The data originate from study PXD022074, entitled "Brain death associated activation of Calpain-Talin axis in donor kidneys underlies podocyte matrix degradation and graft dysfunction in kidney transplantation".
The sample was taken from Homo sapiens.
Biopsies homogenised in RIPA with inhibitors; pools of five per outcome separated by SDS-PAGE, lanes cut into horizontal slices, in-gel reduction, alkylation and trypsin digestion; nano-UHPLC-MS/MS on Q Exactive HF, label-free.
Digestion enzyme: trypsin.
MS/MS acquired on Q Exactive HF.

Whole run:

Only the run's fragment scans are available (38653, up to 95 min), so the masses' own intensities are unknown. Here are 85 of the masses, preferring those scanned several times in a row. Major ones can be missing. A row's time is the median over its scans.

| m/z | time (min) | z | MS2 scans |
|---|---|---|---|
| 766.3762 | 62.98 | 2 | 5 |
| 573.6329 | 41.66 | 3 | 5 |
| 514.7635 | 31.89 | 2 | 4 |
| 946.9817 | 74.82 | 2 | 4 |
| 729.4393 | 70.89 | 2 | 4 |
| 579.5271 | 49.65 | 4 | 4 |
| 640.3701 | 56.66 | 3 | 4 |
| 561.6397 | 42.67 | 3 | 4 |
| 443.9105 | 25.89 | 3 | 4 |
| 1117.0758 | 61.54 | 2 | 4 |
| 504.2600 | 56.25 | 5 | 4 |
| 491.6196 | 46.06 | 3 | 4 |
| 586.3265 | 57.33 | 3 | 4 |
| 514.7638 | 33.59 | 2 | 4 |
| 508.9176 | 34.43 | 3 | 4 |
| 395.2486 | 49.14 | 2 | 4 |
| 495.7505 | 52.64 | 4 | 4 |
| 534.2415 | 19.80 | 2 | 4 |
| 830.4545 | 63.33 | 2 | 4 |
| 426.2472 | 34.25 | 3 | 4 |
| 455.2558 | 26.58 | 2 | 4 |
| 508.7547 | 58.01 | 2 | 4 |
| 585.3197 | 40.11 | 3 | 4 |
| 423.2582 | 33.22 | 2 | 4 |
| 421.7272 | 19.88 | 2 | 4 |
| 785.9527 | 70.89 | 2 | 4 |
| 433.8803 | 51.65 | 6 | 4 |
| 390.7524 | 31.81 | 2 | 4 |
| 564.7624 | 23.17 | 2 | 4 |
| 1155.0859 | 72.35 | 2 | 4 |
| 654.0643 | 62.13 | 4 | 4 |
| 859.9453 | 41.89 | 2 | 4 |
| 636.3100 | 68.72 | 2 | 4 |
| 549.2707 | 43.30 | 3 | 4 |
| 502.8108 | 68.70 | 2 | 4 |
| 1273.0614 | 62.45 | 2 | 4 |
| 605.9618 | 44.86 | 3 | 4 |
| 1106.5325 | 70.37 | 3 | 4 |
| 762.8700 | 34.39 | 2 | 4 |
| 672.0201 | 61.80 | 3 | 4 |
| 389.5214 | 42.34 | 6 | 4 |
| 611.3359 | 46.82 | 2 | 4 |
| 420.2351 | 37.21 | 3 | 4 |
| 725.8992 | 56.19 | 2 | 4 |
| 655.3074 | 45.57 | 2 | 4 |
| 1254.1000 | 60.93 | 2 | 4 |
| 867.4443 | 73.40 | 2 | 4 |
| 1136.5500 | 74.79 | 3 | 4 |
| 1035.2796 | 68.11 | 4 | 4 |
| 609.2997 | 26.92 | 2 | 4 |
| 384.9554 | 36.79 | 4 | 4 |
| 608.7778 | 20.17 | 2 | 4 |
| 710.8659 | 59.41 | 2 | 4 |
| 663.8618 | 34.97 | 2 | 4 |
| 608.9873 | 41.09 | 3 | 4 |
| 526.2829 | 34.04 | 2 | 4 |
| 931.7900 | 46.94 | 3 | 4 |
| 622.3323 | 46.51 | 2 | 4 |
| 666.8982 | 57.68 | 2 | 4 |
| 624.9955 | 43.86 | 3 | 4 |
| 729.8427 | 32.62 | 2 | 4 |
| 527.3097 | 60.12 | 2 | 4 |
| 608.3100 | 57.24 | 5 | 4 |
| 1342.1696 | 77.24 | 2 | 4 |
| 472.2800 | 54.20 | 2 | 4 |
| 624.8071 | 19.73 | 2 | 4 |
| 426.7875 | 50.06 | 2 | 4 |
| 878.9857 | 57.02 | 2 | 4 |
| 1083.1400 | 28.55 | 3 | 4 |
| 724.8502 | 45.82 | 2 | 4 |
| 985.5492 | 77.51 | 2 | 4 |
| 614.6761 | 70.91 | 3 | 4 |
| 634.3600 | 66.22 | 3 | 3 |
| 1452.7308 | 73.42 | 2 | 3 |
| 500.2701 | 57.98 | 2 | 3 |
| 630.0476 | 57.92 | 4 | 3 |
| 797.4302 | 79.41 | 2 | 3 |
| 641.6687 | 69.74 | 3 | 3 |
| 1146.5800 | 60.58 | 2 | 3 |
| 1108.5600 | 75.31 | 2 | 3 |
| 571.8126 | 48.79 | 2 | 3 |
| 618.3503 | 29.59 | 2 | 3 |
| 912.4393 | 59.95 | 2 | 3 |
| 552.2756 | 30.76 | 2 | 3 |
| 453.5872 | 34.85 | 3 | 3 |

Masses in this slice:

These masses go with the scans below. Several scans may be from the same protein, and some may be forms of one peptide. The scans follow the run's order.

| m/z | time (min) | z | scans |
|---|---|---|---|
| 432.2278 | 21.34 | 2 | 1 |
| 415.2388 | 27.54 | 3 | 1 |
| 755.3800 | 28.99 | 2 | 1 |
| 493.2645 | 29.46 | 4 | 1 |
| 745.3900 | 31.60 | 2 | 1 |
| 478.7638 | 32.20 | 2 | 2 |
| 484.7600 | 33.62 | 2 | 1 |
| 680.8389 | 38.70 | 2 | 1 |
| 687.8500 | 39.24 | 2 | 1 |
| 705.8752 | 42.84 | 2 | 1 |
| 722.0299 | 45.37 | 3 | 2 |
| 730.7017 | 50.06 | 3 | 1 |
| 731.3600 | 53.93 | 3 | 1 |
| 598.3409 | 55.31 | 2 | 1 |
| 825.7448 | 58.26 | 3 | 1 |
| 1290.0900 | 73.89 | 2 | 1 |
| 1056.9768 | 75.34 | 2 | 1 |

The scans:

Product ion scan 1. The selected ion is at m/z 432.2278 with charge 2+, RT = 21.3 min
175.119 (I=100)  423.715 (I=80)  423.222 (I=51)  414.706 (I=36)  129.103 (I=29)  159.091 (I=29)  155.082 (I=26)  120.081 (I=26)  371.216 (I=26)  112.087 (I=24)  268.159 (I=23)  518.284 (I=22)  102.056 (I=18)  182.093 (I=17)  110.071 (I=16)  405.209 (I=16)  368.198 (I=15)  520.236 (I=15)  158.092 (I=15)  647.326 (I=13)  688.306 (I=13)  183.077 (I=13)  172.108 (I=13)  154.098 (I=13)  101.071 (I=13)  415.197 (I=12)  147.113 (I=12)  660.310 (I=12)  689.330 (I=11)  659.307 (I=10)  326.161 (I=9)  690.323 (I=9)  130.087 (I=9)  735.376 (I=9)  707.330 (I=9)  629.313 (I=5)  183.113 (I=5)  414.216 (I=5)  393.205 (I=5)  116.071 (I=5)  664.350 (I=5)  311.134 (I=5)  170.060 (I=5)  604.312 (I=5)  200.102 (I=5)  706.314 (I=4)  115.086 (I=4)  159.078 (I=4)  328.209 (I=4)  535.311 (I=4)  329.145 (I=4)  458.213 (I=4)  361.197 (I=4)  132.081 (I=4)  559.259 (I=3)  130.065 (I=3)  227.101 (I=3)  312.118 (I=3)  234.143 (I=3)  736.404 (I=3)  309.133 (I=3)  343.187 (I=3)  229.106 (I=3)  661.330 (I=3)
Assignment: QAEFGRR
Confidence: probable, 95%
Source protein: S-adenosylhomocysteine hydrolase-like protein 1 (AHCYL1, O43865) (or a close relative)
What each peak is: a1 at 101.071 | immonium E at 102.056 | immonium R-NH3 at 112.087 | immonium F at 120.081 | y1-NH3 at 158.092 | a2 at 172.108 | y1 at 175.119 | b2-H2O at 182.093 | b2-NH3 at 183.077 | b2 at 200.102 | y4++ at 268.159 | b3-H2O at 311.134 | b3-NH3 at 312.118 | b3 at 329.145 | FGR internal at 361.197 | y6++ at 368.198 | y3-NH3 at 371.216 | precursor-H2O++ at 423.222 | precursor-NH3++ at 423.715 | y4-NH3 at 518.284 | y4 at 535.311 | y5-NH3 at 647.326 | y5 at 664.350 | b6 at 689.330

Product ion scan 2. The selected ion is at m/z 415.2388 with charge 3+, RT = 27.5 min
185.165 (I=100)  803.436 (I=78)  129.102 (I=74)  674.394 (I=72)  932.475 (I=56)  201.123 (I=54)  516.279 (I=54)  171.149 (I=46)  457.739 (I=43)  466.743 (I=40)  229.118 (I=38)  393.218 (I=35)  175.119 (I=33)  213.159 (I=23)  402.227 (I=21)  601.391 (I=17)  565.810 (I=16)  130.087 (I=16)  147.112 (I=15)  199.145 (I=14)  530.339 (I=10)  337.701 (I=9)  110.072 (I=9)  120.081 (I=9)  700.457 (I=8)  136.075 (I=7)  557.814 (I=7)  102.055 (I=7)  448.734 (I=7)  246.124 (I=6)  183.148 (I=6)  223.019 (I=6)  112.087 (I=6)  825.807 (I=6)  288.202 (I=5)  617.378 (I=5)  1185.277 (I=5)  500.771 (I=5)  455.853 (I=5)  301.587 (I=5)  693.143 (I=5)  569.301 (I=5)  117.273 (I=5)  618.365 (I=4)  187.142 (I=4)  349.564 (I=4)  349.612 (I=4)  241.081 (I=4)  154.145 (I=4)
Assignment: IVVEEGSKNIR
Confidence: secure, 99%
Source protein: Pyruvate dehydrogenase protein X component, mitochondrial (PDHX, O00330)
What each peak is: immonium E at 102.055 | immonium R-NH3 at 112.087 | VV-CO internal at 171.149 | y1 at 175.119 | a2 at 185.165 | VV internal at 199.145 | VE-CO internal at 201.123 | b2 at 213.159 | VE internal at 229.118 | y2 at 288.202 | y6++ at 337.701 | y7-H2O++ at 393.218 | y7++ at 402.227 | y8-H2O++ at 457.739 | y8++ at 466.743 | y9++ at 516.279 | y4 at 530.339 | y10++ at 565.810 | y5 at 617.378 | y6 at 674.394 | y7 at 803.436 | y8 at 932.475

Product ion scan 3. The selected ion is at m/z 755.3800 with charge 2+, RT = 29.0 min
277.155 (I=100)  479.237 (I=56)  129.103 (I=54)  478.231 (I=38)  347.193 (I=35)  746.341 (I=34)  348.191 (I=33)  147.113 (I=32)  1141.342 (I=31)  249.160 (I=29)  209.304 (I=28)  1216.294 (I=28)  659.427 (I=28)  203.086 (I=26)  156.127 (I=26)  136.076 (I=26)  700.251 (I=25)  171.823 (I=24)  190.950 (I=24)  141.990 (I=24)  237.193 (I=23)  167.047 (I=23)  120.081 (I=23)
Assignment: no peptide assigned

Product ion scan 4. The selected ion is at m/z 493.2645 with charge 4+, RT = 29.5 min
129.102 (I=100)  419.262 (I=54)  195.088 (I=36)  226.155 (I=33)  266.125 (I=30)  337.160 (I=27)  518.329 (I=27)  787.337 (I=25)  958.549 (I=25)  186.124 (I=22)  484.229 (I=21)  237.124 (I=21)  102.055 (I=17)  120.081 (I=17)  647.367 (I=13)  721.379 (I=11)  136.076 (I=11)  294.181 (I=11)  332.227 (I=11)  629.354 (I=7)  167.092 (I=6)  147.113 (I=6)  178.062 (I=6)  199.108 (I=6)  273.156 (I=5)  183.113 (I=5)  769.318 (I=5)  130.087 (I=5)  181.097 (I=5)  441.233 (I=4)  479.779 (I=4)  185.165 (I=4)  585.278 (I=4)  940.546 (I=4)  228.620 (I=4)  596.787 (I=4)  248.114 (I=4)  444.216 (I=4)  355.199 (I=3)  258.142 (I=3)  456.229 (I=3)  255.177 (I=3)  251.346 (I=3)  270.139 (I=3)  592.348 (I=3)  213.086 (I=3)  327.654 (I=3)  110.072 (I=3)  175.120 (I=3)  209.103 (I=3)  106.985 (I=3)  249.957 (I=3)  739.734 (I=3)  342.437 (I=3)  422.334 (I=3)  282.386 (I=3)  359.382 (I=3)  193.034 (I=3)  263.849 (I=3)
Assignment: GHAAFTSDPKPTIEVSGKK
Confidence: secure, 99%
Source protein: Glutathione reductase, mitochondrial (GSR, P00390)
What each peak is: immonium E at 102.055 | immonium H at 110.072 | immonium F at 120.081 | y1-H2O at 129.102 | y1-NH3 at 130.087 | y1 at 147.113 | a2 at 167.092 | PT-H2O internal at 181.097 | GK internal at 186.124 | b2 at 195.088 | PT internal at 199.108 | HA internal at 209.103 | DP internal at 213.086 | PK internal at 226.155 | b3-H2O at 248.114 | b3 at 266.125 | SGK internal at 273.156 | b7-H2O++ at 327.654 | y3 at 332.227 | b4 at 337.160 | y4 at 419.262 | PTIE internal at 441.233 | y9++ at 479.779 | b5 at 484.229 | y5 at 518.329 | b6 at 585.278 | y11++ at 592.348 | b12-H2O++ at 596.787 | y6-H2O at 629.354 | y6 at 647.367 | b8-H2O at 769.318 | b8 at 787.337 | y9-H2O at 940.546 | y9 at 958.549

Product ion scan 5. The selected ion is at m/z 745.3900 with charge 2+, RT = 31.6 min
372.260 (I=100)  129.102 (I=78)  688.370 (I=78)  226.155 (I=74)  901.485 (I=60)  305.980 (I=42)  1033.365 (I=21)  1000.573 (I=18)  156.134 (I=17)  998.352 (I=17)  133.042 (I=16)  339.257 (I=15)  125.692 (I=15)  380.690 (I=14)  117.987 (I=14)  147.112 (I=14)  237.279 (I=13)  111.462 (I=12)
Assignment: LGGTC[Carbamidomethyl]VNVGC[Carbamidomethyl]VPKK selected as M+1
Confidence: probable, 90%
Source protein: Glutathione reductase, mitochondrial (GSR, P00390)
What each peak is: y1-H2O at 129.102 | immonium C(cam) at 133.042 | y1 at 147.112 | PK internal at 226.155 | y3 at 372.260 | y6 at 688.370 | y8 at 901.485 | y9 at 1000.573

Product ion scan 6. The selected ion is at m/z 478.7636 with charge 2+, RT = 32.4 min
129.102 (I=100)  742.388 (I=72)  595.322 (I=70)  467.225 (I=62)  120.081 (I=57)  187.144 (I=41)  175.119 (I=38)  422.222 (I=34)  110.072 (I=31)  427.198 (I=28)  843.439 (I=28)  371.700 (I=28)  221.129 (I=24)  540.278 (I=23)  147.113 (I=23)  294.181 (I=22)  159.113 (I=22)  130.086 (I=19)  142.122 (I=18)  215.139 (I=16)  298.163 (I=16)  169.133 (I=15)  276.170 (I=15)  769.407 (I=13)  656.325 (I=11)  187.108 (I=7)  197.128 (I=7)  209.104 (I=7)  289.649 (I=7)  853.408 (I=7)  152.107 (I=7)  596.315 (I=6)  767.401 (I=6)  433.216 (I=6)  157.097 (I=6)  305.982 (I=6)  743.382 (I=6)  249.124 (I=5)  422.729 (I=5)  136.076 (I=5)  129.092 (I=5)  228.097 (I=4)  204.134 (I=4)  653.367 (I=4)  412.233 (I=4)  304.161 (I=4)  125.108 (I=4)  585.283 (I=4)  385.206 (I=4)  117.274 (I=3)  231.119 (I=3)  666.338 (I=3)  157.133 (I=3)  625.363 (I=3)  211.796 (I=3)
Assignment: LTFKYER
Confidence: secure, 99%
Source protein: Glutamate dehydrogenase 1, mitochondrial (GLUD1, P00367) (or a close relative)
What each peak is: immonium F at 120.081 | immonium Y at 136.076 | y1 at 175.119 | a2 at 187.144 | b2-H2O at 197.128 | b2 at 215.139 | TF-CO internal at 221.129 | TF internal at 249.124 | FK internal at 276.170 | y4-NH3++ at 289.649 | y4++ at 298.163 | y2 at 304.161 | y5++ at 371.700 | y6++ at 422.222 | y3 at 467.225 | TFKY internal at 540.278 | y4 at 595.322 | b5 at 653.367 | y5 at 742.388 | y6 at 843.439

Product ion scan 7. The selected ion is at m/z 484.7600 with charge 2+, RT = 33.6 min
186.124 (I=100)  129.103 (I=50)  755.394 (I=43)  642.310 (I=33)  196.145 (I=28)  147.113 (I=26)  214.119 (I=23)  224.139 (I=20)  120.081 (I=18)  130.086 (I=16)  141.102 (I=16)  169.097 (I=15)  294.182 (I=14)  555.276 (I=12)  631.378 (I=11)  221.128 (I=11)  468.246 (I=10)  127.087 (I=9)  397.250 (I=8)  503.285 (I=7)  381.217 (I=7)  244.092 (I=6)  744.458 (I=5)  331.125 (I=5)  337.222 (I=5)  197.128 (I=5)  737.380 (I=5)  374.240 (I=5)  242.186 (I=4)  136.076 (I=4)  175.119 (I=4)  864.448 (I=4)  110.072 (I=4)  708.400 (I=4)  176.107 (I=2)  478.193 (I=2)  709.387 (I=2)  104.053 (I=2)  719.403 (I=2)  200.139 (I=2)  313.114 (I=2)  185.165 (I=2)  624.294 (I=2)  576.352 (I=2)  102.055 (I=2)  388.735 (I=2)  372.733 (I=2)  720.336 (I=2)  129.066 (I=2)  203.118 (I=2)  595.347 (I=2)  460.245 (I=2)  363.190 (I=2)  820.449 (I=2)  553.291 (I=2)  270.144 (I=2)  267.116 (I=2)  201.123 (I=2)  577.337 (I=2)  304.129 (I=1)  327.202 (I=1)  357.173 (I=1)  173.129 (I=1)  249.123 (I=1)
Assignment: NVISSSSFK
Confidence: probable, 90%
Source protein: COP9 signalosome complex subunit 1 (GPS1, Q13098)
What each peak is: immonium F at 120.081 | y1-H2O at 129.103 | y1-NH3 at 130.086 | y1 at 147.113 | IS-CO internal at 173.129 | a2 at 186.124 | IS internal at 201.123 | b2 at 214.119 | y2 at 294.182 | b3 at 327.202 | y3 at 381.217 | y4 at 468.246 | y5 at 555.276 | y6-H2O at 624.294 | y6 at 642.310 | y7-H2O at 737.380 | y7 at 755.394

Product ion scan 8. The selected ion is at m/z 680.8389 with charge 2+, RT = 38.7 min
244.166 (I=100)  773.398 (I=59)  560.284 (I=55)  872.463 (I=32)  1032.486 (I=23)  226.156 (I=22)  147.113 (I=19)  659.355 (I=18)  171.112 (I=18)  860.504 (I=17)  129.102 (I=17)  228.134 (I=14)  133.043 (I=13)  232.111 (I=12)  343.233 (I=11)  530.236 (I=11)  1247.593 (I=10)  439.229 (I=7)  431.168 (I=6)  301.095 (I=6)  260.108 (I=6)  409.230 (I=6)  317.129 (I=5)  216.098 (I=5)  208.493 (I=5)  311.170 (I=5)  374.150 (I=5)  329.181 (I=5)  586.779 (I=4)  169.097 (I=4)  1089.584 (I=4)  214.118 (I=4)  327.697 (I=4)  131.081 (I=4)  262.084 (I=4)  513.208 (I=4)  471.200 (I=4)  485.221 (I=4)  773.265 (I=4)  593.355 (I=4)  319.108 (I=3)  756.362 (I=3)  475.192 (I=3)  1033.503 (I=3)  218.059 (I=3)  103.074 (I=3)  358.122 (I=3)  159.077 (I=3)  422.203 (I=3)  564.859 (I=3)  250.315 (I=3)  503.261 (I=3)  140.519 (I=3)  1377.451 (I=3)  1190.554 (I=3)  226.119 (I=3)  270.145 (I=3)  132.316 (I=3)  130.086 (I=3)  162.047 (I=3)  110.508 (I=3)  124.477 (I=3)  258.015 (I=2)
Assignment: LGGTC[Carbamidomethyl]VNVGC[Carbamidomethyl]VPK
Confidence: secure, 99%
Source protein: Glutathione reductase, mitochondrial (GSR, P00390)
What each peak is: y1-H2O at 129.102 | y1-NH3 at 130.086 | GT-CO internal at 131.081 | immonium C(cam) at 133.043 | y1 at 147.113 | GT internal at 159.077 | b2 at 171.112 | VN internal at 214.118 | GGT internal at 216.098 | GC[Carbamidomethyl] internal at 218.059 | y2-H2O at 226.156 | b3 at 228.134 | C[Carbamidomethyl]V-CO internal at 232.111 | y2 at 244.166 | C[Carbamidomethyl]V internal at 260.108 | TC[Carbamidomethyl] internal at 262.084 | GTC[Carbamidomethyl]-H2O internal at 301.095 | b4-H2O at 311.170 | VGC[Carbamidomethyl] internal at 317.129 | GTC[Carbamidomethyl] internal at 319.108 | b4 at 329.181 | y3 at 343.233 | C[Carbamidomethyl]VN internal at 374.150 | NVGC[Carbamidomethyl] internal at 431.168 | b5-H2O at 471.200 | TC[Carbamidomethyl]VN internal at 475.192 | y4 at 503.261 | y5 at 560.284 | y11-H2O++ at 586.779 | y6 at 659.355 | y7-NH3 at 756.362 | y7 at 773.398 | y8 at 872.463 | y9 at 1032.486 | y11 at 1190.554 | y12 at 1247.593

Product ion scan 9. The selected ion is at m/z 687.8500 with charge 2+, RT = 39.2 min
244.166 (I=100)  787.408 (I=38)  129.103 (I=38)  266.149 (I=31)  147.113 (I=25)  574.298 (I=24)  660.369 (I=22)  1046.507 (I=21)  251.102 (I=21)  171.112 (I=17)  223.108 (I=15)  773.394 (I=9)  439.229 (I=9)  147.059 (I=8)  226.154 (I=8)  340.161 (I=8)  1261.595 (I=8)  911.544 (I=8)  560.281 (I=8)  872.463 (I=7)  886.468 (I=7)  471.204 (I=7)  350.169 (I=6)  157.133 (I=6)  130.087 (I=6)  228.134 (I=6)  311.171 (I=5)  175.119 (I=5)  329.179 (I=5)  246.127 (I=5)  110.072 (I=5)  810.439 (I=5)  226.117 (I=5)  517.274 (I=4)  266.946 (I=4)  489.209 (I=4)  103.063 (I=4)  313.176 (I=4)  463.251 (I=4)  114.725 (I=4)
Relative to scan 8, the neutral mass is about 14.02 Da heavier. Recurring here: scan 8's b2, b3, b4, y1 and y2. Moved by the same mass: that scan's y4 to 517.274, y5 to 574.298, y7 to 787.408, y8 to 886.468, y9 to 1046.507.
Assignment: LGGTC[Carbamidomethyl]VNVGC[Propionamide]VPK
Confidence: favoured, 75%
Source protein: Glutathione reductase, mitochondrial (GSR, P00390), if the peptide is right
What each peak is: y1-H2O at 129.103 | y1-NH3 at 130.087 | y1 at 147.113 | b2 at 171.112 | y2-H2O at 226.154 | b3 at 228.134 | y2 at 244.166 | b4-H2O at 311.171 | b4 at 329.179 | b5-H2O at 471.204 | b5 at 489.209 | y4 at 517.274 | y5 at 574.298 | y7 at 787.408 | y8 at 886.468 | y9 at 1046.507 | y12 at 1261.595

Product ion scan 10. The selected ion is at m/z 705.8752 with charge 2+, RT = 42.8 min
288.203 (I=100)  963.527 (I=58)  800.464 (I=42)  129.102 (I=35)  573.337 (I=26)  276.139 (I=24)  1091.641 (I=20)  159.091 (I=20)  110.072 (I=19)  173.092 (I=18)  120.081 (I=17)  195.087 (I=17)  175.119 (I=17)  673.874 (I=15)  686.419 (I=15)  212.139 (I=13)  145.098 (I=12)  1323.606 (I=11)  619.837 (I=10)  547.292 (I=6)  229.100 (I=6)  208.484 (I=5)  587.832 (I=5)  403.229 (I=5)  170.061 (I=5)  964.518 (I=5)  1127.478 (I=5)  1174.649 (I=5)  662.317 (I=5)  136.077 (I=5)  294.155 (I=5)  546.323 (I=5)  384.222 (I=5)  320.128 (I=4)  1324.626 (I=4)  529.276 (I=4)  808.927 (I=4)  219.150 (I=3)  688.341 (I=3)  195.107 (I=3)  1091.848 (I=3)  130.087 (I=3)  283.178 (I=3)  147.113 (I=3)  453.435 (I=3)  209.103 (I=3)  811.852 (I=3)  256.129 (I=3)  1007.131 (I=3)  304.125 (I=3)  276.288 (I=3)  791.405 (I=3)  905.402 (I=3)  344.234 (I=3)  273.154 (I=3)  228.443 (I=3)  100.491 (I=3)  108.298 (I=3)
Assignment: TAM[Oxidation]KYNLGLDLR
Confidence: secure, 99%
Source protein: Glutamate dehydrogenase 1, mitochondrial (GLUD1, P00367) (or a close relative)
What each peak is: immonium Y at 136.077 | a2 at 145.098 | b2 at 173.092 | y1 at 175.119 | b3-CH4SO at 256.129 | M[Oxidation]K internal at 276.139 | y2 at 288.203 | b3 at 320.128 | b4-CH4SO at 384.222 | y3 at 403.229 | b5-CH4SO at 547.292 | y5 at 573.337 | y10-CH4SO++ at 587.832 | y10++ at 619.837 | precursor-CH4SO++ at 673.874 | y6 at 686.419 | y7 at 800.464 | y8 at 963.527

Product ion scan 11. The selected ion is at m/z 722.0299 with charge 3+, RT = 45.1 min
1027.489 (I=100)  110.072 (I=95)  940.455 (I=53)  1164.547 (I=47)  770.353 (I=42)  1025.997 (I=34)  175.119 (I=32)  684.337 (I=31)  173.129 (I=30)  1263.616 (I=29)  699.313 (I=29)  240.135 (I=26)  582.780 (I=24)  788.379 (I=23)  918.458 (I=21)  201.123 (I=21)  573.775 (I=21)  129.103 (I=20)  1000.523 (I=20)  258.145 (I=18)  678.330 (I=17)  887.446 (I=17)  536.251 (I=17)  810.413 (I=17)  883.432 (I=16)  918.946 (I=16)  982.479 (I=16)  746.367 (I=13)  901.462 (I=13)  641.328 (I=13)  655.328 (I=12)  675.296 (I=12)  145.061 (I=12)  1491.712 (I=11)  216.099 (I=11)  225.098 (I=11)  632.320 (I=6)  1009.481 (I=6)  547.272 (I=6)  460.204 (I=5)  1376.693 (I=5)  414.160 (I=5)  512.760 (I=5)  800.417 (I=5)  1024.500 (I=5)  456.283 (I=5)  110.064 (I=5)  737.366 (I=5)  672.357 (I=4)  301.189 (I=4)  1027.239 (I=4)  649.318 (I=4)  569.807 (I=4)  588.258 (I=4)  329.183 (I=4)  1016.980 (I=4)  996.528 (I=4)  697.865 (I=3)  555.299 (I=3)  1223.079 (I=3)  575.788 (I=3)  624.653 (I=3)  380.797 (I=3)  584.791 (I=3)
Assignment: ISGASEKDIVHSGLAYTMER
Confidence: secure, 99%
Source protein: Glutamate dehydrogenase 1, mitochondrial (GLUD1, P00367)
What each peak is: immonium H at 110.072 | SG internal at 145.061 | a2 at 173.129 | y1 at 175.119 | b2 at 201.123 | SGA internal at 216.099 | HS internal at 225.098 | b3-H2O at 240.135 | b3 at 258.145 | a4 at 301.189 | b4 at 329.183 | KDIV internal at 456.283 | SEKD internal at 460.204 | y4 at 536.251 | y10-H2O++ at 573.775 | y10++ at 582.780 | b13++ at 641.328 | y18+++ at 655.328 | y19+++ at 684.337 | b14++ at 697.865 | y5 at 699.313 | y13-H2O++ at 737.366 | y13++ at 746.367 | y6 at 770.353 | b8 at 788.379 | y14++ at 810.413 | y7 at 883.432 | b9 at 901.462 | y16++ at 918.458 | y8 at 940.455 | y18++ at 982.479 | b10 at 1000.523 | y9-H2O at 1009.481 | y19-H2O++ at 1016.980 | y19++ at 1025.997 | y9 at 1027.489 | y10 at 1164.547 | y11 at 1263.616 | y12 at 1376.693 | y13 at 1491.712

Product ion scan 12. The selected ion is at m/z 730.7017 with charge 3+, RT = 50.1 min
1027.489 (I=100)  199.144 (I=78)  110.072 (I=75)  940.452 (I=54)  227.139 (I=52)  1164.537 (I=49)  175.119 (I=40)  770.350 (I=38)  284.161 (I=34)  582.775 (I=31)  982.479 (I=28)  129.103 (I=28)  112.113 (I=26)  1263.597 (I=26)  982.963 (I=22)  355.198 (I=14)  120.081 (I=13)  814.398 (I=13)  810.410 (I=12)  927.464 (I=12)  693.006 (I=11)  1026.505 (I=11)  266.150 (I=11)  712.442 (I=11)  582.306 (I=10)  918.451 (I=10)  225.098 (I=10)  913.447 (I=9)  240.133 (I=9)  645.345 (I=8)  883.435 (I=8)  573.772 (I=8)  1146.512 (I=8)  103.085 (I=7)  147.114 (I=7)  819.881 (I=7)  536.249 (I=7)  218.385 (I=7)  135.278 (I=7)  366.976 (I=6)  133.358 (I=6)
Relative to scan 11, the neutral mass is about 26.02 Da heavier. Shared peaks include scan 11's y7, y8, y9, y10, y10++, y14++, y16++ and y18++. Shifted by that mass: scan 11's b2 to 227.139, b3 to 284.161, b4 to 355.198, b8 to 814.398.
Assignment: [Delta:H(2)C(2)]-ISGASEKDIVHSGLAYTMER
Confidence: probable, 85%
Source protein: Glutamate dehydrogenase 1, mitochondrial (GLUD1, P00367)
What each peak is: immonium H at 110.072 | a1 at 112.113 | y1 at 175.119 | a2 at 199.144 | HS internal at 225.098 | b2 at 227.139 | b3-H2O at 266.150 | b3 at 284.161 | b4 at 355.198 | y4 at 536.249 | y10-H2O++ at 573.772 | b11++ at 582.306 | y10++ at 582.775 | y6 at 770.350 | y14++ at 810.410 | b8 at 814.398 | y7 at 883.435 | y16++ at 918.451 | y8 at 940.452 | y18++ at 982.479 | y9 at 1027.489 | y10 at 1164.537

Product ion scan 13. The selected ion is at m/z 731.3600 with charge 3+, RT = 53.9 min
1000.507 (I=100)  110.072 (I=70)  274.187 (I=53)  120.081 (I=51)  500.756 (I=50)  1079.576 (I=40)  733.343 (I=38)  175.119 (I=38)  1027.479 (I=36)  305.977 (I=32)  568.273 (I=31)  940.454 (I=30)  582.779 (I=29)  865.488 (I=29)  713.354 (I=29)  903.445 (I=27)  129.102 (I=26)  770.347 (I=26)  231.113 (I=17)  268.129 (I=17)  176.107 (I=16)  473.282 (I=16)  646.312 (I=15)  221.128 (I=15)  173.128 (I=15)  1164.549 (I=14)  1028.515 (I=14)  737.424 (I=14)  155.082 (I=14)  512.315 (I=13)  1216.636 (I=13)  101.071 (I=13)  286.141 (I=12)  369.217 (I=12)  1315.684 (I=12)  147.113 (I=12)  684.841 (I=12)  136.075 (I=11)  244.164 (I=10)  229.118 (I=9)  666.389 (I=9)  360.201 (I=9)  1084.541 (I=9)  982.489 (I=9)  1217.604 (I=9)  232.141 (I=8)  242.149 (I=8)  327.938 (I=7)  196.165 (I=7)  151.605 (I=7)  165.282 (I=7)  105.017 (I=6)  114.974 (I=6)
Assignment: [Formyl]-ISGASEKDIVHSGLAYTMER
Confidence: outside chance, 30%
Alternatives: IS[Formyl]GASEKDIVHSGLAYTMER (outside chance, 10%)
Source protein: Glutamate dehydrogenase 1, mitochondrial (GLUD1, P00367), if the peptide is right
What each peak is, assuming the first: immonium H at 110.072 | immonium Y at 136.075 | y1 at 175.119 | b2 at 229.118 | GLA internal at 242.149 | b3-H2O at 268.129 | b3 at 286.141 | y10++ at 582.779 | b13-H2O++ at 646.312 | y6 at 770.347 | y8 at 940.454 | y18++ at 982.489 | y9 at 1027.479 | b10 at 1028.515 | y10 at 1164.549

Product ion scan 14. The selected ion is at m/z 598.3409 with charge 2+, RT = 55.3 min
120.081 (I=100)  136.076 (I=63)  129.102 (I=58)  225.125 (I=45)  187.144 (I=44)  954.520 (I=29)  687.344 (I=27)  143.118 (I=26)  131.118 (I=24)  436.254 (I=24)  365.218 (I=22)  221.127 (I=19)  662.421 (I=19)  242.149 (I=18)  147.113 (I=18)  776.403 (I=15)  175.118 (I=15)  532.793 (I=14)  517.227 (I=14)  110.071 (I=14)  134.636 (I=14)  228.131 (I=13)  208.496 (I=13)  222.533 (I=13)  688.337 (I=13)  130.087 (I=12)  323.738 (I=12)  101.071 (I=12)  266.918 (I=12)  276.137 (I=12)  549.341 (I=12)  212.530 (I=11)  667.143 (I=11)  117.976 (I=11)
Assignment: IQEYIIAFAK
Confidence: secure, 99%
Source protein: Flavin-containing monooxygenase 3 (FMO3, P31513)
What each peak is: immonium Q at 101.071 | immonium F at 120.081 | y1-H2O at 129.102 | y1-NH3 at 130.087 | immonium Y at 136.076 | y1 at 147.113 | b2-NH3 at 225.125 | b2 at 242.149 | y3 at 365.218 | y4 at 436.254 | b4-NH3 at 517.227 | y9-H2O++ at 532.793 | y5 at 549.341 | y6 at 662.421 | y8 at 954.520

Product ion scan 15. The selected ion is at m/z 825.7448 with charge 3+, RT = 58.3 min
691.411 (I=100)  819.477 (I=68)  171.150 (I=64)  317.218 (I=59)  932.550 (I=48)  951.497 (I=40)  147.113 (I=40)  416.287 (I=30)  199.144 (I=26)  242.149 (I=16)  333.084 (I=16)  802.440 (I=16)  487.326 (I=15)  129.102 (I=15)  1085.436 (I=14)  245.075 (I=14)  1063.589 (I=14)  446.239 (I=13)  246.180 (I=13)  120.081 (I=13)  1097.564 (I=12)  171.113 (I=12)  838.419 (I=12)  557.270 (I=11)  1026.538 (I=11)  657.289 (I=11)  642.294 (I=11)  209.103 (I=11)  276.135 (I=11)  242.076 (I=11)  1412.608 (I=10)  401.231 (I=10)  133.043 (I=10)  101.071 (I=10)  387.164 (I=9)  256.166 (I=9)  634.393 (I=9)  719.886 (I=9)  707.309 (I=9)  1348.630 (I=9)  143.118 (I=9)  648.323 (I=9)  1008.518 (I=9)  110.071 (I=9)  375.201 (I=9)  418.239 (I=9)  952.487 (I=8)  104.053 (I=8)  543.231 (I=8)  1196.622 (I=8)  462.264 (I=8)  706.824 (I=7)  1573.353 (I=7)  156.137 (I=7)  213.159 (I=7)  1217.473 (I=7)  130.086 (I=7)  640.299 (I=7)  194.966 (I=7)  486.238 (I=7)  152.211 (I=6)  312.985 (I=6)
Assignment: VVGIHM[Oxidation]QGLGC[Carbamidomethyl]DEMLQGFAVAVK
Confidence: secure, 99%
Source protein: Glutathione reductase, mitochondrial (GSR, P00390)
What each peak is: immonium Q at 101.071 | immonium M at 104.053 | immonium H at 110.071 | immonium F at 120.081 | y1-H2O at 129.102 | y1-NH3 at 130.086 | immonium C(cam) at 133.043 | GI-CO internal at 143.118 | y1 at 147.113 | GI internal at 171.113 | a2 at 171.150 | b2 at 199.144 | LQ internal at 242.149 | DE internal at 245.075 | y2 at 246.180 | b3 at 256.166 | GFA internal at 276.135 | y3 at 317.218 | GC[Carbamidomethyl]D internal at 333.084 | GFAV internal at 375.201 | y4 at 416.287 | LQGF internal at 446.239 | y5 at 487.326 | y6 at 634.393 | b12++ at 642.294 | y7 at 691.411 | b13++ at 706.824 | y8-NH3 at 802.440 | y8 at 819.477 | b8 at 838.419 | y9 at 932.550 | b9 at 951.497 | b10 at 1008.518 | y10 at 1063.589 | b13-CH4SO at 1348.630 | b13 at 1412.608

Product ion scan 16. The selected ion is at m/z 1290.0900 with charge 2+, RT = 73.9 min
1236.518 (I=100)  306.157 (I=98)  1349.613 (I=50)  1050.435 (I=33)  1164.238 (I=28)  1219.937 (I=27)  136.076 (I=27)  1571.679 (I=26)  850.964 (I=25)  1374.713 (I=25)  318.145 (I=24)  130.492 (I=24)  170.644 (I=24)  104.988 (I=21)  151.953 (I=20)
Assignment: YTAFLYN[Deamidated]DQLIWSGLEQDDMR
Confidence: uncertain, 40%
Alternatives: YTAFLYNDQLIWSGLEQDDMR selected as M+1 (outside chance, 15%); YTAFLYNDQ[Deamidated]LIWSGLEQDDMR (outside chance, 5%)
Source protein: Vacuolar fusion protein CCZ1 homolog (CCZ1, P86791), if the peptide is right
What each peak is, assuming the first: immonium Y at 136.076 | y2 at 306.157 | b3-H2O at 318.145 | y9 at 1050.435 | y10 at 1236.518 | y11 at 1349.613

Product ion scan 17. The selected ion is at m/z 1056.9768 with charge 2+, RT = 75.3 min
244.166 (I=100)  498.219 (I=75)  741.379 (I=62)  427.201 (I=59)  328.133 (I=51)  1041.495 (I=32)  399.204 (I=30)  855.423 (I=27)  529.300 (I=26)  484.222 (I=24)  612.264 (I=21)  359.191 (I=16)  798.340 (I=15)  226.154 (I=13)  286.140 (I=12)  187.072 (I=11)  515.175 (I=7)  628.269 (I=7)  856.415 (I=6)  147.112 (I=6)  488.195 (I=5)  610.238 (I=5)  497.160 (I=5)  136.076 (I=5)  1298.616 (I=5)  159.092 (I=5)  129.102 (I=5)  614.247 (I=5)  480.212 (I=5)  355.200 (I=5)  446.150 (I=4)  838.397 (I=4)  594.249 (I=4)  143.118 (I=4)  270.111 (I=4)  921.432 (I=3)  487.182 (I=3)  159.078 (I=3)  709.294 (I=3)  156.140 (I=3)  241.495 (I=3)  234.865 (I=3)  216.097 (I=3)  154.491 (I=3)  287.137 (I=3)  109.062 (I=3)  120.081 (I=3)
Assignment: C[Pyro-carbamidomethyl]IAVGESDGSIWNPDGIDPK
Confidence: favoured, 70%
Source protein: Glutamate dehydrogenase 1, mitochondrial (GLUD1, P00367) (or a close relative), if the peptide is right
What each peak is: y1-H2O at 129.102 | y1 at 147.112 | GE-CO internal at 159.078 | immonium W at 159.092 | GE internal at 187.072 | y2-H2O at 226.154 | y2 at 244.166 | VGE internal at 286.140 | b3 at 328.133 | y3 at 359.191 | a4 at 399.204 | b4 at 427.201 | b5 at 484.222 | PDGID internal at 498.219 | y5 at 529.300 | y7 at 741.379 | y8-NH3 at 838.397 | y8 at 855.423 | y9 at 1041.495

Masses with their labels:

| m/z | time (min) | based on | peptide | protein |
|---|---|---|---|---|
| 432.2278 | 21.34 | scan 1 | QAEFGRR | AHCYL1 (or a close relative) |
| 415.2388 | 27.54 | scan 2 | IVVEEGSKNIR | PDHX |
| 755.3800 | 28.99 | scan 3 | unknown | - |
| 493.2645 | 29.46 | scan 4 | GHAAFTSDPKPTIEVSGKK | GSR |
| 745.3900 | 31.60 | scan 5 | LGGTC[Carbamidomethyl]VNVGC[Carbamidomethyl]VPKK selected as M+1 | GSR |
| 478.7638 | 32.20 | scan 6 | LTFKYER | GLUD1 (or a close relative) |
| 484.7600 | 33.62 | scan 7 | NVISSSSFK | GPS1 |
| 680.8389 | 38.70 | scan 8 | LGGTC[Carbamidomethyl]VNVGC[Carbamidomethyl]VPK | GSR |
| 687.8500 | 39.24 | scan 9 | LGGTC[Carbamidomethyl]VNVGC[Propionamide]VPK (uncertain) | GSR, if the peptide is right |
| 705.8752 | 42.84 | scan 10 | TAM[Oxidation]KYNLGLDLR | GLUD1 (or a close relative) |
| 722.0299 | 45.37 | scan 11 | ISGASEKDIVHSGLAYTMER | GLUD1 |
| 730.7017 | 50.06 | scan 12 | [Delta:H(2)C(2)]-ISGASEKDIVHSGLAYTMER | GLUD1 |
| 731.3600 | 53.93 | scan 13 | [Formyl]-ISGASEKDIVHSGLAYTMER (only a guess) | GLUD1, if the peptide is right |
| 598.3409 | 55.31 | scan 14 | IQEYIIAFAK | FMO3 |
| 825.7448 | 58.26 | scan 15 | VVGIHM[Oxidation]QGLGC[Carbamidomethyl]DEMLQGFAVAVK | GSR |
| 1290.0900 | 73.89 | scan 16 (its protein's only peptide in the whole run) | YTAFLYN[Deamidated]DQLIWSGLEQDDMR (only a guess) | CCZ1, if the peptide is right (rests on one peptide) |
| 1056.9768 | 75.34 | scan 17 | C[Pyro-carbamidomethyl]IAVGESDGSIWNPDGIDPK (uncertain) | GLUD1 (or a close relative), if the peptide is right |

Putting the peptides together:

- Scans 4, 5, 8 and 15: 4 peptides of Glutathione reductase, mitochondrial (GSR, P00390). These scans cover residues 98-111, 172-190 and 474-496 of its 522 residues. Scan 9 may belong here too.
- Scans 6, 10, 11 and 12: 3 peptides of Glutamate dehydrogenase 1, mitochondrial (GLUD1, P00367). These scans cover residues 454-460, 497-516 and 524-535 of its 558 residues. 2 of the peptides could also come from a close relative. Scans 13 and 17 may belong here too.